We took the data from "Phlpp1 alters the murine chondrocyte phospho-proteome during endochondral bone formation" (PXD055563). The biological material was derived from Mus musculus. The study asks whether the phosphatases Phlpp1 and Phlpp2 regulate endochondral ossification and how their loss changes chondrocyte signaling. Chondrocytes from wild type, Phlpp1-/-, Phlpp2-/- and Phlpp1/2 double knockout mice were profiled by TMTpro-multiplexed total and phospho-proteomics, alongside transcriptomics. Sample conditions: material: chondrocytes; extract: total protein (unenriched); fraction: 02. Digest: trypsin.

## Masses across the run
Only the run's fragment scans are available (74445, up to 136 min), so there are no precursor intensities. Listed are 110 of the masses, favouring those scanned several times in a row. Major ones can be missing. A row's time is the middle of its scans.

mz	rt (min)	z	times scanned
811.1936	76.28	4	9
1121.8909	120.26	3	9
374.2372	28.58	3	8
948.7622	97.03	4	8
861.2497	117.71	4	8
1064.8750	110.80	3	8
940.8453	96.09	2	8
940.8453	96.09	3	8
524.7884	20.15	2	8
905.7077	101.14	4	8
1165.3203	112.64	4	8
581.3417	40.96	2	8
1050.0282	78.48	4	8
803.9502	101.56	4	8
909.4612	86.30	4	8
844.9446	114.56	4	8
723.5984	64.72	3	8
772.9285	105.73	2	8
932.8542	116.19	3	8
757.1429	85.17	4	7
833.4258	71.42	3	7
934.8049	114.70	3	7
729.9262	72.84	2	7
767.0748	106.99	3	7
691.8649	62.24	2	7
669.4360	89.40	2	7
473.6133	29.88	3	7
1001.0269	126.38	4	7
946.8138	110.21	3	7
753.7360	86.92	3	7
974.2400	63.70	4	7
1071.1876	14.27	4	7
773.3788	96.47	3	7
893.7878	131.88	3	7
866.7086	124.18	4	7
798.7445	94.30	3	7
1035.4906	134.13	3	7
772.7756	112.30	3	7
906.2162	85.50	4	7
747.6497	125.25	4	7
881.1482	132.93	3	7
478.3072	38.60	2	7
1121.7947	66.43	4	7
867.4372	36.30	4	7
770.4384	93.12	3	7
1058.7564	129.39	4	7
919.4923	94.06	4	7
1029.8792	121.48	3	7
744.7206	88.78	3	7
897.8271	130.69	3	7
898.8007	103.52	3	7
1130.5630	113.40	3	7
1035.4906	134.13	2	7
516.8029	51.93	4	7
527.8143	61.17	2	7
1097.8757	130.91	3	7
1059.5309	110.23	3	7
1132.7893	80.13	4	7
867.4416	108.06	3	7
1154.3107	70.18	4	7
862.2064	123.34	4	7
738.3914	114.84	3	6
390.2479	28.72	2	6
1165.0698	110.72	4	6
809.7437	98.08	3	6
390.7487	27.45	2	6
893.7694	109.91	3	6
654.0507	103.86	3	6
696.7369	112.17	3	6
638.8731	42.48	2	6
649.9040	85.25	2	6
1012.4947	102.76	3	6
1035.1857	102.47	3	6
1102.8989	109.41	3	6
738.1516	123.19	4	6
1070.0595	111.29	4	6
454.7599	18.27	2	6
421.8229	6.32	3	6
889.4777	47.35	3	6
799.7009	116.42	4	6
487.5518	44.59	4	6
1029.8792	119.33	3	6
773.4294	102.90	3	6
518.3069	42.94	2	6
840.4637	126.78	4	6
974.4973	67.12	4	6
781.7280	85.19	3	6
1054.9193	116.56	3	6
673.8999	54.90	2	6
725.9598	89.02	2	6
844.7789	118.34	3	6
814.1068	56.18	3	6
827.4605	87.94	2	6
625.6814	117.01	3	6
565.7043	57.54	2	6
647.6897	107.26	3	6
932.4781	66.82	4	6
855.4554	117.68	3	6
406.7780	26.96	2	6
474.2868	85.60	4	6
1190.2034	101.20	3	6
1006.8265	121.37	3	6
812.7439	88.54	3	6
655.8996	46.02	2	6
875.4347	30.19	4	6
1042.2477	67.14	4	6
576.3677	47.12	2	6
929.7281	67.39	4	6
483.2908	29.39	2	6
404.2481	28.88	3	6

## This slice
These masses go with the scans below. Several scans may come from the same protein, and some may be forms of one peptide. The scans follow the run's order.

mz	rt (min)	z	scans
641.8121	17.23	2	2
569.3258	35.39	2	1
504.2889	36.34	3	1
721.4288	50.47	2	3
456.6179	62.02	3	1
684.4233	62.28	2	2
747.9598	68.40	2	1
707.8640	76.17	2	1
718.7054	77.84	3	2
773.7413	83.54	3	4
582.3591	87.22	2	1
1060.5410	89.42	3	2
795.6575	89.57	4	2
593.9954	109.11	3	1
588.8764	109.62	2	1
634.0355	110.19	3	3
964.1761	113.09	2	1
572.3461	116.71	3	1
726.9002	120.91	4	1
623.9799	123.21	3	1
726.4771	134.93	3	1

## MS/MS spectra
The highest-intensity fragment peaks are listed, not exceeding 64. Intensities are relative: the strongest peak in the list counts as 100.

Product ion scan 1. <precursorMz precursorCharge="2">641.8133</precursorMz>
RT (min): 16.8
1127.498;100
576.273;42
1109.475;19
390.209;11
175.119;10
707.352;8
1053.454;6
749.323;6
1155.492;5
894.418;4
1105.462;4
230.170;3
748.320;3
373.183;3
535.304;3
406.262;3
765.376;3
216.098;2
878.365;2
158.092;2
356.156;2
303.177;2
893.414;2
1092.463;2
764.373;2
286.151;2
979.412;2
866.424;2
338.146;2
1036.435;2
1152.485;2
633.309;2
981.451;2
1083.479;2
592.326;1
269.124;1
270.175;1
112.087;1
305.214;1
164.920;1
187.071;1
ID: (tmtpro)-TEGDGESQR - near certain, 99%
Source protein: CBP80/20-dependent translation initiation factor (Ctif, Q6PEE2)
Peak identities:
imm R-17	112.087
y(1)-17	158.092
y(1)	175.119
y(2)-17	286.151
y(2)	303.177
cleaved tag	305.214
y(3)-17	373.183
y(3)	390.209
b(1)	406.262
b(2)	535.304
y(5)	576.273
b(3)	592.326
b(4)	707.352
y(7)	748.320
b(5)	764.373
b(6)	893.414

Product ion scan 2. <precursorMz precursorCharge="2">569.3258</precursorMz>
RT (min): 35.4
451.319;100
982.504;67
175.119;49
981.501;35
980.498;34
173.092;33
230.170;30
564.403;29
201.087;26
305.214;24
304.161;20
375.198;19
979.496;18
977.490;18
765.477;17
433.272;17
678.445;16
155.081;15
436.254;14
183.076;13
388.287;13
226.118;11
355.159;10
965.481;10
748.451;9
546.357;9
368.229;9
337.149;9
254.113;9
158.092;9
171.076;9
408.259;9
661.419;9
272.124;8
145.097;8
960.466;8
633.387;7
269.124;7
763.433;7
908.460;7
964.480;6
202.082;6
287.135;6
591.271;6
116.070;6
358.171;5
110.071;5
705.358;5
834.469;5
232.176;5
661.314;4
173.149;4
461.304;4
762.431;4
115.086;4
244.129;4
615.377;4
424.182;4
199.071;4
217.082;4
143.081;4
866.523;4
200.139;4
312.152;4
ID: EAATSNLK(tmtpro) - near certain, 99%
Source protein: Serine/threonine-protein phosphatase 2A 65 kDa regulatory subunit A alpha isoform (Ppp2r1a, Q76MZ3)
Peak identities:
a(2)	173.092
b(2)-18	183.076
b(2)	201.087
a(3)	244.129
b(3)-18	254.113
b(3)	272.124
cleaved tag	305.214
b(4)-18	355.159
y(1)	451.319
y(2)	564.403
y(3)-17	661.419
y(3)	678.445
y(4)-17	748.451
y(4)	765.477
y(5)	866.523

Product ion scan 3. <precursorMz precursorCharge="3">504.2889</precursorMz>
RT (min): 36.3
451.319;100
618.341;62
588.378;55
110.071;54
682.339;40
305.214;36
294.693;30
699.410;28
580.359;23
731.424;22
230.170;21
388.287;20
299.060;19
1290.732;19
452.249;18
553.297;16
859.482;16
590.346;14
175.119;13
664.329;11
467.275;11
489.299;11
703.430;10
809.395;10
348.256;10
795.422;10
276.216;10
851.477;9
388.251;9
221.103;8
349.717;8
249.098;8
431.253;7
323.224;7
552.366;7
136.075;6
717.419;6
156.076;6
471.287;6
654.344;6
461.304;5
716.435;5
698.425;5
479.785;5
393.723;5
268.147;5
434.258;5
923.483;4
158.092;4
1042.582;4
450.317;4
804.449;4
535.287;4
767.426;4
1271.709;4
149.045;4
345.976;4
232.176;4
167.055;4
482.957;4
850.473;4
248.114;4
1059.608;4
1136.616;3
ID: (tmtpro)-M(ox)TEIQHK(tmtpro) - near certain, 99%
Source protein: ATP-dependent RNA helicase DDX18 (Ddx18, Q8K363)
Peak identities:
imm H	110.071
y(2)(2+)	294.693
cleaved tag	305.214
y(1)	451.319
b(1)	452.249
y(5)(2+)	479.785
p-64(3+)	482.957
b(2)-64	489.299
b(2)-18	535.287
b(2)	553.297
y(2)	588.378
b(3)-64	618.341
a(3)	654.344
b(3)-18	664.329
b(3)	682.339
y(3)-18	698.425
y(3)-17	699.410
y(3)	716.435
b(4)-64	731.424
a(4)	767.426
b(4)	795.422
b(5)-64	859.482
b(5)	923.483
y(6)-17	1042.582
y(6)	1059.608

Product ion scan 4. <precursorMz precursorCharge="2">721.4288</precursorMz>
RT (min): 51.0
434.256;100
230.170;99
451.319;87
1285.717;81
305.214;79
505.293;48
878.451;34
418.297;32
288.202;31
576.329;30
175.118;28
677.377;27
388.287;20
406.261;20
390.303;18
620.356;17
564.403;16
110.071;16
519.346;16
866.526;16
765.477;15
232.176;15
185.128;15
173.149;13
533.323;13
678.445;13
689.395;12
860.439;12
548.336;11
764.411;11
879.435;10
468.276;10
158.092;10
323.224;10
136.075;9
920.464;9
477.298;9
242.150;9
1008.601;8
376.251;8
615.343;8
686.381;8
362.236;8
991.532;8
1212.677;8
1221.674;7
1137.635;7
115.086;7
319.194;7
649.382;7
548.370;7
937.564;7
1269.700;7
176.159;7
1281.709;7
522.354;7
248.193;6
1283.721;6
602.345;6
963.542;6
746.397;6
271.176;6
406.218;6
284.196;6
Against scan 2, this peptide measures about 304.21 Da heavier. Recurring here: that scan's y(1), y(2), y(3), y(4) and y(5). Shifted by that mass: scan 2's b(2) to 505.293, b(3) to 576.329.
ID: (tmtpro)-EAATSNLK(tmtpro) - near certain, 99%
Source protein: Serine/threonine-protein phosphatase 2A 65 kDa regulatory subunit A alpha isoform (Ppp2r1a, Q76MZ3)
Peak identities:
cleaved tag	305.214
a(1)	406.261
b(1)	434.256
y(1)	451.319
a(2)	477.298
b(2)	505.293
a(3)	548.336
y(2)	564.403
b(3)	576.329
a(4)	649.382
b(4)	677.377
y(3)	678.445
b(5)-18	746.397
b(5)	764.411
y(4)	765.477
b(6)-18	860.439
y(5)	866.526
b(6)	878.451
y(6)	937.564
a(7)	963.542
b(7)	991.532
y(7)	1008.601

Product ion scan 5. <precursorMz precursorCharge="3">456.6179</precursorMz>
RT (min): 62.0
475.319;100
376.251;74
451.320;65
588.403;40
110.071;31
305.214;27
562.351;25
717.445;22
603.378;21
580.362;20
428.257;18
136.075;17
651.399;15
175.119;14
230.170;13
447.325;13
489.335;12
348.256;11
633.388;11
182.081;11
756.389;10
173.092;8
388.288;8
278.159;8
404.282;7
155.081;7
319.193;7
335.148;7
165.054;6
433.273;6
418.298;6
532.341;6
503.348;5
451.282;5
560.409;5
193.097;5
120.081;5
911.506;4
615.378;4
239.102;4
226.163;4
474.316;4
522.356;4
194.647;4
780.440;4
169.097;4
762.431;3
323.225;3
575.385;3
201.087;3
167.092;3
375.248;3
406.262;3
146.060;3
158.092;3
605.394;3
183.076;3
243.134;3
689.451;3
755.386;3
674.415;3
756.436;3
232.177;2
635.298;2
ID: (tmtpro)-AVIEAEK(tmtpro) - near certain, 98%
Source protein: Erlin-1 (Erlin1, Q91X78)
Peak identities:
EA-28 internal	173.092
EA-18 internal	183.076
EA internal	201.087
y(1)(2+)	226.163
IE internal	243.134
cleaved tag	305.214
a(1)	348.256
b(1)	376.251
a(2)	447.325
y(1)	451.320
b(2)	475.319
a(3)	560.409
y(2)-18	562.351
y(2)	580.362
b(3)	588.403
y(3)-18	633.388
y(3)	651.399
a(4)	689.451
b(4)	717.445
y(4)-18	762.431
y(4)	780.440

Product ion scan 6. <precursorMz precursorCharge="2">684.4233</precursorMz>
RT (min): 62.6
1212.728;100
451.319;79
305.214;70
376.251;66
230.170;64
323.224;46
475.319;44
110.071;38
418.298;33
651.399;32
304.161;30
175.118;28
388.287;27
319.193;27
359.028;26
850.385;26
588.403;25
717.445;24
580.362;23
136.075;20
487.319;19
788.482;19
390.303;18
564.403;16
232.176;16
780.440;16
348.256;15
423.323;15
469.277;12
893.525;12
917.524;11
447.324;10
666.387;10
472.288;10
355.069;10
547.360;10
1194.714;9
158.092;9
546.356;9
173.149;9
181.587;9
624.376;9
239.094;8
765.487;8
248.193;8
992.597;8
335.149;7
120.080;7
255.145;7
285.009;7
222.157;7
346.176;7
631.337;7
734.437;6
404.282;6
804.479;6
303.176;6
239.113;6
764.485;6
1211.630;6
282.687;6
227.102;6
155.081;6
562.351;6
The same neutral mass as scan 5, at another charge. Shared peaks include that scan's b(1), b(2), b(3), b(4), y(1), y(2), y(3) and y(4).
ID: (tmtpro)-AVIEAEK(tmtpro) - near certain, 99%
Source protein: Erlin-1 (Erlin1, Q91X78)
Peak identities:
cleaved tag	305.214
a(1)	348.256
b(1)	376.251
a(2)	447.324
y(1)	451.319
b(2)	475.319
y(2)-18	562.351
y(2)	580.362
b(3)	588.403
y(3)	651.399
b(4)	717.445
y(4)	780.440
b(5)	788.482
y(5)	893.525
b(6)	917.524
y(6)	992.597

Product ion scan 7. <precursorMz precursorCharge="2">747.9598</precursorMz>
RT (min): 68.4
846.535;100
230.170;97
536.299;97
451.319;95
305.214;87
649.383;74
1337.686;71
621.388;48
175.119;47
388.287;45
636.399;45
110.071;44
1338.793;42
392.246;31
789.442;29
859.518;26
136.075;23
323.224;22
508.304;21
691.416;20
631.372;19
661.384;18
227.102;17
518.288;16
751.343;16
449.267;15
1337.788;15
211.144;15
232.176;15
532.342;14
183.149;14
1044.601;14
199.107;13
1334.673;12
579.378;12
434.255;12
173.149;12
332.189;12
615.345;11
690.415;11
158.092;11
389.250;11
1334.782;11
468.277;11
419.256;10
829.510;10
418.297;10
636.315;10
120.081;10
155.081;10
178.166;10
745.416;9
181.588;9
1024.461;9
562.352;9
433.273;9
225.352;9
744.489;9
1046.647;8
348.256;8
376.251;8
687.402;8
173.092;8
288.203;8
ID: (tmtpro)-SGSLPLGQK(tmtpro) - near certain, 99%
Source protein: Ankyrin repeat and LEM domain-containing protein 2 (Ankle2, Q6P1H6)
Peak identities:
cleaved tag	305.214
b(1)	392.246
b(2)	449.267
y(1)	451.319
a(3)	508.304
b(3)-18	518.288
b(3)	536.299
y(2)-17	562.352
y(2)	579.378
a(4)	621.388
b(4)-18	631.372
y(3)	636.399
b(4)	649.383
y(5)-17	829.510
y(5)	846.535
b(6)	859.518
b(8)	1044.601
y(7)	1046.647

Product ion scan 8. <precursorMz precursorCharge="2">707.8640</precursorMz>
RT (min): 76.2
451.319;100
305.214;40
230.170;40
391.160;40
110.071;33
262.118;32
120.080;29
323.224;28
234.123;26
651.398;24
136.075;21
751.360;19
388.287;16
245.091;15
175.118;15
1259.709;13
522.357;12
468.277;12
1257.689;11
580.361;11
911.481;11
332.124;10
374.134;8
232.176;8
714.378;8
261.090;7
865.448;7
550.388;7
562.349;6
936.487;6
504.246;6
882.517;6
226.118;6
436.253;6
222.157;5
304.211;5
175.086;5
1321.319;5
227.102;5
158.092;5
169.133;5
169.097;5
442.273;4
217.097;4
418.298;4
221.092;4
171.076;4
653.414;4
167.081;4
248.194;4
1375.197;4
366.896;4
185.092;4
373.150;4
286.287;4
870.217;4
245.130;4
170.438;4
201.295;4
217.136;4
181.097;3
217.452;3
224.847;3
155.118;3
ID: NFELMEAEK(tmtpro) - near certain, 99%
Source protein: Erlin-1 (Erlin1, Q91X78)
Peak identities:
imm F	120.080
LM-28 internal	217.136
a(2)	234.123
b(2)-17	245.091
LM internal	245.130
ME internal	261.090
b(2)	262.118
cleaved tag	305.214
MEA internal	332.124
b(3)-18	373.150
b(3)-17	374.134
b(3)	391.160
y(1)	451.319
b(4)	504.246
y(2)-18	562.349
y(2)	580.361
y(3)	651.398
y(5)	911.481

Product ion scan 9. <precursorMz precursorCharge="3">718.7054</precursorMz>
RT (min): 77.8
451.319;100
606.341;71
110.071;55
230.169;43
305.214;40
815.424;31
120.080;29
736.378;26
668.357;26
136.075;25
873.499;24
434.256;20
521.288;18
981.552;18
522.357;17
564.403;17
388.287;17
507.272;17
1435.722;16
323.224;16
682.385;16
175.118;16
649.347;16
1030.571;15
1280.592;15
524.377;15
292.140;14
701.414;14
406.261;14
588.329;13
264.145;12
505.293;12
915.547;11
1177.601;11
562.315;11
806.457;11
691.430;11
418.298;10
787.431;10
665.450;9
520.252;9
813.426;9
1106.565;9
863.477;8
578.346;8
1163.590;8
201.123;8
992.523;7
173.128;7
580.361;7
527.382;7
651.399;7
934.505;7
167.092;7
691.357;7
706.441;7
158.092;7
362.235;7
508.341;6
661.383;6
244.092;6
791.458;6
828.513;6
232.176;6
ID: (tmtpro)-SDVLSGENAYMC(cam)AK(tmtpro) picked at isotope +1 - very likely, 90%
Source protein: Ubiquitin carboxyl-terminal hydrolase 36 (Usp36, B1AQJ2)
Peak identities:
imm Y	136.075
cleaved tag	305.214
y(1)	451.319
b(2)	507.272
y(2)	522.357
a(3)	578.346
b(3)-18	588.329
b(3)	606.341
y(3)	682.385
b(4)-18	701.414
b(5)	806.457
y(4)	813.426
b(6)	863.477
b(7)	992.523
b(8)	1106.565
b(9)	1177.601

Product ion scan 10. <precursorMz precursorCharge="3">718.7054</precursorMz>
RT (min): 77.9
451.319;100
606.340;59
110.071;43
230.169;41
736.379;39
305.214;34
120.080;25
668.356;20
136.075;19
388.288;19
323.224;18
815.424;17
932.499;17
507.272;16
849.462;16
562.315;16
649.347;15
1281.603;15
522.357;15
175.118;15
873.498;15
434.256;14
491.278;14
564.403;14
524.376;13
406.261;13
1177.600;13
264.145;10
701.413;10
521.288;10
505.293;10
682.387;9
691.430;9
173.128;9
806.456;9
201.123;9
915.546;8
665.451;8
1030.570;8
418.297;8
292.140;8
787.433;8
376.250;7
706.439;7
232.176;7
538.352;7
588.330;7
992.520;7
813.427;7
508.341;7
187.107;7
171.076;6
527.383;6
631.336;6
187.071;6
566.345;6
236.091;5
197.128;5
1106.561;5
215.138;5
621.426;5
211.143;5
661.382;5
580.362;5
ID: (tmtpro)-SDVLSGENAYMC(cam)AK(tmtpro) picked at isotope +1 - very likely, 90%
Source protein: Ubiquitin carboxyl-terminal hydrolase 36 (Usp36, B1AQJ2)
Peak identities:
imm Y	136.075
cleaved tag	305.214
y(1)	451.319
b(2)	507.272
y(2)	522.357
b(3)-18	588.330
b(3)	606.340
y(3)	682.387
b(4)-18	701.413
b(5)	806.456
y(4)	813.427
b(7)	992.520
b(8)	1106.561
b(9)	1177.600

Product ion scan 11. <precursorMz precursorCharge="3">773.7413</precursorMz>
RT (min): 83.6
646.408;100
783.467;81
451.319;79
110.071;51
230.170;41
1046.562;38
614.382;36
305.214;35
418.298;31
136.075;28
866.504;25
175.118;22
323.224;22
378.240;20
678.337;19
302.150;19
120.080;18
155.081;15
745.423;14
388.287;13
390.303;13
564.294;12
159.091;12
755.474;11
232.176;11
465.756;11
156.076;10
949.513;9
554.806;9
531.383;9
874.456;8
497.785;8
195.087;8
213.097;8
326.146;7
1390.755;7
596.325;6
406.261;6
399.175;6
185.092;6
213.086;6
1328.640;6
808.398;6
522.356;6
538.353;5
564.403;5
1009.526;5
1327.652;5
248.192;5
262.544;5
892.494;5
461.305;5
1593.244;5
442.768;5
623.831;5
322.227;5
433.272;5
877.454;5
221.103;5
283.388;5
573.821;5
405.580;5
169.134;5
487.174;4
ID: (tmtpro)-LLDHM(ox)QNTPGFMYK(tmtpro) - near certain, 99%
Source protein: ATP-dependent RNA helicase DDX18 (Ddx18, Q8K363)
Peak identities:
imm H	110.071
imm F	120.080
imm Y	136.075
PG internal	155.081
PGF internal	302.150
cleaved tag	305.214
a(1)	390.303
b(1)	418.298
y(1)	451.319
b(5)(2+)	465.756
b(2)	531.383
y(2)	614.382
b(3)	646.408
y(3)	745.423
a(4)	755.474
b(4)	783.467
b(5)-64	866.504
y(4)	892.494
y(5)	949.513
y(6)	1046.562

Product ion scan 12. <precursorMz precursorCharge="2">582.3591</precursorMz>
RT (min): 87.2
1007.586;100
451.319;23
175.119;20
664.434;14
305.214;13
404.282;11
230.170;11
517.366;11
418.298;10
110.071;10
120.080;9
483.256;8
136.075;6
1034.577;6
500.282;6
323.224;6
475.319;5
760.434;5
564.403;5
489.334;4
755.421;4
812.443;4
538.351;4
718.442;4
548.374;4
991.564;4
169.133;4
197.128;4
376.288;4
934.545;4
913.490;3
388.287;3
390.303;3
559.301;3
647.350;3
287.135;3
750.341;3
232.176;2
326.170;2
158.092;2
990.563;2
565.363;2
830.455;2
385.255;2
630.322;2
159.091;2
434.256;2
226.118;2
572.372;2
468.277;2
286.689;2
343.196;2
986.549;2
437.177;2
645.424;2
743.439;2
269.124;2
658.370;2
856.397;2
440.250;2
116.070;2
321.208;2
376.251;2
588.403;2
ID: (tmtpro)-VLFPVER - very likely, 85%; or something unlisted - long shot, 15%
Source protein: Ubiquitin carboxyl-terminal hydrolase 36 (Usp36, B1AQJ2)
Peak identities:
imm F	120.080
y(1)-17	158.092
y(1)	175.119
y(2)-17	287.135
cleaved tag	305.214
PVE internal	326.170
a(1)	376.288
b(1)	404.282
y(4)-17	483.256
y(4)	500.282
b(2)	517.366
y(5)-17	630.322
y(5)	647.350
b(3)	664.434
y(6)	760.434

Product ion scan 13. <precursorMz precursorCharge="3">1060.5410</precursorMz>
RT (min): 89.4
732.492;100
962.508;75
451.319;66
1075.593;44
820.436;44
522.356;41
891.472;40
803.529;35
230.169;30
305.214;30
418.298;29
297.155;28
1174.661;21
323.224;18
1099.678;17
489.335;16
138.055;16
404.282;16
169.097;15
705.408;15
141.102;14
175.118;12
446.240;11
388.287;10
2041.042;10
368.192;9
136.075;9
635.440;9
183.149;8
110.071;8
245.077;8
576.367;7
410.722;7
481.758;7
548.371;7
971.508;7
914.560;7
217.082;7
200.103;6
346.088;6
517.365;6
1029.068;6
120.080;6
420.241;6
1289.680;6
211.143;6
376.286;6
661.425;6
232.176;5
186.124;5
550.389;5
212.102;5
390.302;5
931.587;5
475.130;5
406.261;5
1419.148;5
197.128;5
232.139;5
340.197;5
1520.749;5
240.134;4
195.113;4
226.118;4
ID: (tmtpro)-LASEDAALVDDDEESDTPAQAPLAK(tmtpro) - near certain, 99%
Source protein: Coiled-coil and C2 domain-containing protein 1B (Cc2d1b, Q8BRN9)
Peak identities:
PA-28 internal	141.102
PA internal	169.097
PL-28 internal	183.149
AQ internal	200.103
PL internal	211.143
SE internal	217.082
ED internal	245.077
PAQ internal	297.155
cleaved tag	305.214
DDD internal	346.088
PAQA internal	368.192
a(1)	390.302
b(1)	418.298
y(1)	451.319
DDDE internal	475.130
b(2)	489.335
y(2)	522.356
a(3)	548.371
b(3)	576.367
y(3)	635.440
b(4)	705.408
y(4)	732.492
y(5)	803.529
b(5)	820.436
b(6)	891.472
y(6)-17	914.560
y(6)	931.587
b(7)	962.508
b(8)	1075.593
y(8)	1099.678
b(9)	1174.661
b(10)	1289.680

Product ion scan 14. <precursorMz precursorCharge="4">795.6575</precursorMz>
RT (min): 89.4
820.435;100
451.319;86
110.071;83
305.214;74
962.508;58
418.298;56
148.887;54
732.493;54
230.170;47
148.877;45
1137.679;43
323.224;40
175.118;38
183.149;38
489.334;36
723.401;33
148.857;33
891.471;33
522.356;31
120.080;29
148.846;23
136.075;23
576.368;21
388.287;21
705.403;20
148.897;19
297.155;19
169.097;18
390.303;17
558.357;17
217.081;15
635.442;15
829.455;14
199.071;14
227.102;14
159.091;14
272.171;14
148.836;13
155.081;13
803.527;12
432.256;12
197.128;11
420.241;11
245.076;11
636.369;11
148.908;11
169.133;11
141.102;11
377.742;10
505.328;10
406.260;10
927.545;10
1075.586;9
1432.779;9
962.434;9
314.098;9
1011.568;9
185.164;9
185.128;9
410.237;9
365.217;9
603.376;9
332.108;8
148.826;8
The same neutral mass as scan 13, in a different charge state and at about the same time. Shared peaks include that scan's b(6), b(7), b(8), y(1), y(2), y(3), y(4) and y(5).
ID: (tmtpro)-LASEDAALVDDDEESDTPAQAPLAK(tmtpro) - near certain, 99%
Source protein: Coiled-coil and C2 domain-containing protein 1B (Cc2d1b, Q8BRN9)
Peak identities:
PAQ internal	297.155
cleaved tag	305.214
SED-18 internal	314.098
SED internal	332.108
a(1)	390.303
QAPL internal	410.237
b(1)	418.298
y(1)	451.319
b(2)	489.334
y(2)-17	505.328
y(2)	522.356
b(3)-18	558.357
b(3)	576.368
y(3)	635.442
b(4)	705.403
y(4)	732.493
y(5)	803.527
b(5)	820.435
b(6)	891.471
b(7)	962.508
b(8)	1075.586

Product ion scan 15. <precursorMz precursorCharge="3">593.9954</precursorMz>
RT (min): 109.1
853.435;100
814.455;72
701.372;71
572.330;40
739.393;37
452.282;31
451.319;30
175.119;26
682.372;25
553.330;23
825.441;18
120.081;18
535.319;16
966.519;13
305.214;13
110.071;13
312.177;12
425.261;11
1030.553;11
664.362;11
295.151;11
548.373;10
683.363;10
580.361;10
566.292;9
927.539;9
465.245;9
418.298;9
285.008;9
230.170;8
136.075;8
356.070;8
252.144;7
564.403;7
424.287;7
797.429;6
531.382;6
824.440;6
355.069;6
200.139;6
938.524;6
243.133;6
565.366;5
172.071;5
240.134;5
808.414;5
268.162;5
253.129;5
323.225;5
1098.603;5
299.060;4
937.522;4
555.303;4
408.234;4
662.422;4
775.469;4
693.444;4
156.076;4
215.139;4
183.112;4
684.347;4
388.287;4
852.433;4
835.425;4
ID: (tmtpro)-FTEGNILEFLHR - near certain, 99%
Source protein: Non-SMC condensin I complex, subunit G (Ncapg, E9PWG6)
Peak identities:
imm H	110.071
imm F	120.081
GN internal	172.071
y(1)	175.119
LE-28 internal	215.139
LE internal	243.133
y(2)-17	295.151
cleaved tag	305.214
y(2)	312.177
y(3)-17	408.234
a(1)	424.287
y(3)	425.261
b(1)	452.282
b(2)-18	535.319
b(2)	553.330
y(4)-17	555.303
y(4)	572.330
b(3)-18	664.362
b(3)	682.372
y(5)-18	683.363
y(5)-17	684.347
y(5)	701.372
b(4)	739.393
y(6)-17	797.429
y(6)	814.455
a(5)	825.441
b(5)-18	835.425
b(5)	853.435
y(7)	927.539
a(6)	938.524
b(6)	966.519
y(9)	1098.603

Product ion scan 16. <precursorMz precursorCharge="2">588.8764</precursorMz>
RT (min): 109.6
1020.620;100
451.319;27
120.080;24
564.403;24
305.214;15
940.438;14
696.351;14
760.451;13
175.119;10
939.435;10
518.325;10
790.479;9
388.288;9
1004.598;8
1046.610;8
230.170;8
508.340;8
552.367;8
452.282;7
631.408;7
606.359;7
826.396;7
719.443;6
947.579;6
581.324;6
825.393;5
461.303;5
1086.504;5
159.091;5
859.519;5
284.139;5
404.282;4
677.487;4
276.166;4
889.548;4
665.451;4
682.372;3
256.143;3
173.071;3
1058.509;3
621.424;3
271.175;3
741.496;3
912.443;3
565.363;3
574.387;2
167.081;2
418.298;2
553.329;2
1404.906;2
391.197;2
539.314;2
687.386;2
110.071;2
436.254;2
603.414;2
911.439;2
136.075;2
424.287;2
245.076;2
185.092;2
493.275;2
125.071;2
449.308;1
ID: (tmtpro)-MGLLAVLR - very likely, 90%
Source protein: Phosphoacetylglucosamine mutase (Pgm3, Q9CYR6)
Peak identities:
y(1)	175.119
y(2)-17	271.175
cleaved tag	305.214
b(1)	436.254
b(2)	493.275
b(3)	606.359
b(4)	719.443
y(7)	741.496
b(5)	790.479
b(6)	889.548
Another precursor seems to contribute: (tmtpro)-FEDENFILK(tmtpro), charge 3, m/z 588.33; its peaks: y(1) 451.319, y(2) 564.403, b(2) 581.324, y(3) 677.487, b(3) 696.351, b(4) 825.393, b(5) 939.435, b(6) 1086.504

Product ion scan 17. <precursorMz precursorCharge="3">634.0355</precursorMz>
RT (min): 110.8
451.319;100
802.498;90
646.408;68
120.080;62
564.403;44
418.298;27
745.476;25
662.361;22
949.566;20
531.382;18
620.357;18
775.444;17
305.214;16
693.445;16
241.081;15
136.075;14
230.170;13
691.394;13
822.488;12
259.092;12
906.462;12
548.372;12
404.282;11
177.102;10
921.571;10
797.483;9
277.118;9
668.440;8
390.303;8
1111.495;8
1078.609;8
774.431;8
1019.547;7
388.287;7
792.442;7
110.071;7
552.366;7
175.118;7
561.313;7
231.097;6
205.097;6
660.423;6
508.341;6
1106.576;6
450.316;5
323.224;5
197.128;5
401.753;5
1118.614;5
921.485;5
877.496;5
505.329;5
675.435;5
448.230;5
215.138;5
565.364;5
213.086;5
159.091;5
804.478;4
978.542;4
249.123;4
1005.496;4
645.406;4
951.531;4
ID: (tmtpro)-ILDVGFEEELK(tmtpro) - near certain, 99%
Source protein: ATP-dependent RNA helicase DDX18 (Ddx18, Q8K363)
Peak identities:
imm F	120.080
GF-28 internal	177.102
GF internal	205.097
EE-28 internal	231.097
EE-18 internal	241.081
FE-28 internal	249.123
EE internal	259.092
FE internal	277.118
cleaved tag	305.214
a(1)	390.303
b(1)	418.298
y(1)	451.319
b(2)	531.382
y(2)	564.403
b(3)	646.408
y(3)-18	675.435
y(3)	693.445
b(4)	745.476
b(5)	802.498
y(4)-18	804.478
y(4)	822.488
a(6)	921.571
b(6)	949.566
y(5)	951.531
b(7)	1078.609
Another precursor seems to contribute: (tmtpro)-VTDATETTITISWR, charge 3, m/z 633.34; its peaks: y(1) 175.118, y(3) 448.230, b(2) 505.329, y(4) 561.313, b(3) 620.357, y(5) 662.361, b(4) 691.394, y(6) 775.444, b(5) 792.442, b(6) 921.485, y(9) 1106.576

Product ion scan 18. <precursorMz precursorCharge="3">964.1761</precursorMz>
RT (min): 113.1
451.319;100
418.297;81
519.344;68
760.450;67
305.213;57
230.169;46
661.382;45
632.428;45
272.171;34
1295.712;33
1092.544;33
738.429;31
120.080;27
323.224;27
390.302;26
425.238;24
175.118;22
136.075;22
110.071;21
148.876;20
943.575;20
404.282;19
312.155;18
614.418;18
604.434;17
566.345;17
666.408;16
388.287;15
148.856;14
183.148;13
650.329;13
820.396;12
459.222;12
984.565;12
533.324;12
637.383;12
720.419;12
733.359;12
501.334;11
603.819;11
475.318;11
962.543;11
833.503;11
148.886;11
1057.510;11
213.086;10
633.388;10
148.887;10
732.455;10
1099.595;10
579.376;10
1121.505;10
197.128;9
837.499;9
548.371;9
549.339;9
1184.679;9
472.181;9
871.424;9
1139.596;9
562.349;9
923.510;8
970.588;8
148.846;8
ID: (tmtpro)-VEQVPIVDIM(ox)FNDFGEASQK(tmtpro) - near certain, 99%
Source protein: Collagen alpha-1(V) chain (Col5a1, O88207)
Peak identities:
imm F	120.080
cleaved tag	305.213
b(1)	404.282
y(5)-17(2+)	425.238
y(1)	451.319
b(2)	533.324
y(2)-17	562.349
y(2)	579.376
a(3)	633.388
y(9)(2+)	650.329
b(3)	661.382
y(3)	666.408
y(4)-17	720.419
a(4)	732.455
b(4)	760.450
y(6)	923.510
b(6)	970.588
b(8)	1184.679

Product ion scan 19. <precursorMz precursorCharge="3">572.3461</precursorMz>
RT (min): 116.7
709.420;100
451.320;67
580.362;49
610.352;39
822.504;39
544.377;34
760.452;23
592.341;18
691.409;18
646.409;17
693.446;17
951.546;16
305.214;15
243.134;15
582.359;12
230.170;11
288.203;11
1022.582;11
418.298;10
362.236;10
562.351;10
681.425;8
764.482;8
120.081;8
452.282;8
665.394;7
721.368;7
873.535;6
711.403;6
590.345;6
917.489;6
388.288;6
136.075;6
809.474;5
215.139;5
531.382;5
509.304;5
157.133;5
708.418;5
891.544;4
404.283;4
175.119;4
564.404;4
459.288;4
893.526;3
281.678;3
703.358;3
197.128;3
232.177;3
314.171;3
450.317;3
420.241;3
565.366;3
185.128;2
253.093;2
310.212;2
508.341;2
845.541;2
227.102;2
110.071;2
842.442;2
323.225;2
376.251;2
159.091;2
ID: (tmtpro)-FGTVLEALEK(tmtpro) - near certain, 99%
Source protein: Coiled-coil and C2 domain-containing protein 1B (Cc2d1b, Q8BRN9)
Peak identities:
imm F	120.081
AL-28 internal	157.133
AL internal	185.128
LE-28 internal	215.139
LE internal	243.134
y(2)-18(2+)	281.678
cleaved tag	305.214
LEA internal	314.171
y(1)	451.320
b(1)	452.282
b(2)	509.304
y(2)-18	562.351
y(2)	580.362
a(3)	582.359
b(3)-18	592.341
b(3)	610.352
a(4)	681.425
b(4)-18	691.409
y(3)	693.446
b(4)	709.420
y(4)	764.482
b(5)	822.504
y(5)	893.526
b(6)	951.546
b(7)	1022.582

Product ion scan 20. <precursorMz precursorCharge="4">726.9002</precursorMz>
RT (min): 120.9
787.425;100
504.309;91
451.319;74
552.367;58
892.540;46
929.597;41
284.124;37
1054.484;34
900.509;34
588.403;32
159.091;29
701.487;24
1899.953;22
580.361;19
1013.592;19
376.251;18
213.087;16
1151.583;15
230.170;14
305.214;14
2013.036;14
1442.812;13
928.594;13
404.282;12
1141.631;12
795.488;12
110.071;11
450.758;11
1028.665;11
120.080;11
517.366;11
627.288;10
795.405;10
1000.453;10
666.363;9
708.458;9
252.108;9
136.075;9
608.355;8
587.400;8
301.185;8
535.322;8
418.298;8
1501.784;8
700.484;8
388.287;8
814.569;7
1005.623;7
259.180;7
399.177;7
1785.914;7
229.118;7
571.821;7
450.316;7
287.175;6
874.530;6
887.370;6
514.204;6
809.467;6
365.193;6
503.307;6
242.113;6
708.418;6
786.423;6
ID: (tmtpro)-AQPADLLEMLDFHNLPSGVTK(tmtpro) - near certain, 99%
Source protein: Collagen alpha-1(V) chain (Col5a1, O88207)
Peak identities:
imm H	110.071
imm F	120.080
DL internal	229.118
PSG internal	242.113
HN internal	252.108
PAD internal	284.124
cleaved tag	305.214
HNL internal	365.193
b(1)	376.251
FHN internal	399.177
y(1)	451.319
b(2)	504.309
DFHN internal	514.204
y(2)	552.367
y(4)	708.458
b(5)	787.425
y(5)	795.488
y(6)-18	874.530
y(6)	892.540
b(6)	900.509
y(7)	1005.623
b(7)	1013.592
b(11)	1501.784
b(13)	1785.914
b(14)	1899.953
b(15)	2013.036

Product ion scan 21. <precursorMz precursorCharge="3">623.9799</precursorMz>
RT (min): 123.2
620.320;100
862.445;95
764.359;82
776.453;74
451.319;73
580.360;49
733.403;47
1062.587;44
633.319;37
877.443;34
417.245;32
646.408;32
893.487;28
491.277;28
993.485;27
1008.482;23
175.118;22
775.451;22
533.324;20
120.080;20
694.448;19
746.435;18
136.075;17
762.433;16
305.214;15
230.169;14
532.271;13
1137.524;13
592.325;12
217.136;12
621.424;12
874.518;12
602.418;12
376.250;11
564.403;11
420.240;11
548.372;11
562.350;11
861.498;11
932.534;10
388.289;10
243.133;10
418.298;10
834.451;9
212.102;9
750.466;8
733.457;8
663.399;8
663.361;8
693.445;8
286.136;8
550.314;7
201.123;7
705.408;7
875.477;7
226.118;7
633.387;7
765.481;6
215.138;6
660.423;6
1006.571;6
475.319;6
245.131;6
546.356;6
ID: (tmtpro)-ADEIEMIMTDLER - near certain, 99%
Source protein: Isoform 3 of Homeobox protein cut-like 1 (Cux1, P53564-3) (or a close relative)
Peak identities:
y(1)	175.118
EI-28 internal	215.138
MI-28 internal	217.136
EI internal	243.133
MI internal	245.131
cleaved tag	305.214
b(1)	376.250
y(3)	417.245
b(2)	491.277
y(4)	532.271
a(3)	592.325
b(3)	620.320
y(5)	633.319
a(4)	705.408
b(4)	733.403
y(6)	764.359
a(5)	834.451
b(5)	862.445
y(7)	877.443
b(6)	993.485
y(8)	1008.482
y(9)	1137.524
Another precursor seems to contribute: (tmtpro)-DLLEVADILEK(tmtpro), charge 3, m/z 622.71; its peaks: y(1) 451.319, b(2) 533.324, y(2) 580.360, b(3) 646.408, y(3) 693.445, b(4) 775.451, b(5) 874.518

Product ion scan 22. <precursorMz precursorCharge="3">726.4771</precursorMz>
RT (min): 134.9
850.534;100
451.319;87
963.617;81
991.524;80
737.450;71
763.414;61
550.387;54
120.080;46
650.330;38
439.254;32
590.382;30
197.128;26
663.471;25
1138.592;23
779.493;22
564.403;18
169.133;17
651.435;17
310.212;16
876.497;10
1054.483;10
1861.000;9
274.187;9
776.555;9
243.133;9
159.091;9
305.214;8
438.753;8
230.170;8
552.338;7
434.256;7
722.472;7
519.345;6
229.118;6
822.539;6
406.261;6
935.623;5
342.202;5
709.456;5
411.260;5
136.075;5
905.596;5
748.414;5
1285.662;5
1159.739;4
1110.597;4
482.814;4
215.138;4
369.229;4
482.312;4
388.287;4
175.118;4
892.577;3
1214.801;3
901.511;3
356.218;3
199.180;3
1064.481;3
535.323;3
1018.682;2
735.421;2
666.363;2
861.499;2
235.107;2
ID: (tmtpro)-TLAFLIPVIELIVK(tmtpro) - near certain, 99%
Source protein: ATP-dependent RNA helicase DDX18 (Ddx18, Q8K363)
Peak identities:
imm F	120.080
PV-28 internal	169.133
PV internal	197.128
IE-28 internal	215.138
IE internal	243.133
cleaved tag	305.214
IPV internal	310.212
VIE internal	342.202
IEL internal	356.218
b(1)	406.261
PVIE internal	439.254
y(1)	451.319
b(2)	519.345
y(2)	550.387
PVIEL internal	552.338
b(3)	590.382
y(3)	663.471
a(4)	709.456
b(4)	737.450
y(4)	776.555
a(5)	822.539
b(5)	850.534
y(5)	905.596
a(6)	935.623
b(6)	963.617
y(6)	1018.682
b(8)	1159.739
y(8)	1214.801
Another precursor seems to contribute: (tmtpro)-ESEIIDFFLGASLK(tmtpro), charge 3, m/z 726.42; its peaks: y(2) 564.403, b(3) 650.330, y(3) 651.435, y(4) 722.472, b(4) 763.414, y(5) 779.493, b(5) 876.497, y(6) 892.577, b(6) 991.524, b(7) 1138.592, b(8) 1285.662

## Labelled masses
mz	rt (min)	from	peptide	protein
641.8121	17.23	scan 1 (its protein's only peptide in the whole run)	(tmtpro)-TEGDGESQR	Ctif (rests on one peptide)
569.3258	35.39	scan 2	EAATSNLK(tmtpro)	Ppp2r1a
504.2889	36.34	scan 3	(tmtpro)-M(ox)TEIQHK(tmtpro)	Ddx18
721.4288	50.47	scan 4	(tmtpro)-EAATSNLK(tmtpro)	Ppp2r1a
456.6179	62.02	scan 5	(tmtpro)-AVIEAEK(tmtpro)	Erlin1
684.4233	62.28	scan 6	(tmtpro)-AVIEAEK(tmtpro)	Erlin1
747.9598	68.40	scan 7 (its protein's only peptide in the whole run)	(tmtpro)-SGSLPLGQK(tmtpro)	Ankle2 (rests on one peptide)
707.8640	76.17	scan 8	NFELMEAEK(tmtpro)	Erlin1
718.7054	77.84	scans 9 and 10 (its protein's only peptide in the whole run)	(tmtpro)-SDVLSGENAYMC(cam)AK(tmtpro) picked at isotope +1	Usp36 (rests on one peptide)
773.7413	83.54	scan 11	(tmtpro)-LLDHM(ox)QNTPGFMYK(tmtpro)	Ddx18
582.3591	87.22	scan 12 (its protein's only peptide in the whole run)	(tmtpro)-VLFPVER	Usp36 (rests on one peptide)
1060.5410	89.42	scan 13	(tmtpro)-LASEDAALVDDDEESDTPAQAPLAK(tmtpro)	Cc2d1b
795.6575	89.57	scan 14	(tmtpro)-LASEDAALVDDDEESDTPAQAPLAK(tmtpro)	Cc2d1b
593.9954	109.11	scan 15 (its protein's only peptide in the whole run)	(tmtpro)-FTEGNILEFLHR	Ncapg (rests on one peptide)
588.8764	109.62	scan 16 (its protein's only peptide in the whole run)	(tmtpro)-MGLLAVLR	Pgm3 (rests on one peptide)
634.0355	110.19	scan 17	(tmtpro)-ILDVGFEEELK(tmtpro)	Ddx18
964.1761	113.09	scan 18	(tmtpro)-VEQVPIVDIM(ox)FNDFGEASQK(tmtpro)	Col5a1
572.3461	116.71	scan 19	(tmtpro)-FGTVLEALEK(tmtpro)	Cc2d1b
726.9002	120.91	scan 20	(tmtpro)-AQPADLLEMLDFHNLPSGVTK(tmtpro)	Col5a1
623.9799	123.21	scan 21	(tmtpro)-ADEIEMIMTDLER	Cux1 (or a close relative)
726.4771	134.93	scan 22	(tmtpro)-TLAFLIPVIELIVK(tmtpro)	Ddx18

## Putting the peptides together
- Scans 3, 11, 17 and 22: 4 peptides of ATP-dependent RNA helicase DDX18 (Ddx18, Q8K363). These scans cover residues 192-198, 220-233, 302-315 and 328-338 of its 660 residues.
- Scans 5, 6 and 8: 2 peptides of Erlin-1 (Erlin1, Q91X78). These scans cover residues 184-192 and 216-222 of its 348 residues.
- Scans 9, 10 and 12: 2 peptides of Ubiquitin carboxyl-terminal hydrolase 36 (Usp36, B1AQJ2). These scans cover residues 103-109 and 291-304 of its 1098 residues.
- Scans 13, 14 and 19: 2 peptides of Coiled-coil and C2 domain-containing protein 1B (Cc2d1b, Q8BRN9). These scans cover residues 313-322 and 470-494 of its 848 residues.
- Scans 18 and 20: 2 peptides of Collagen alpha-1(V) chain (Col5a1, O88207). These scans cover residues 37-57 and 1807-1826 of its 1838 residues.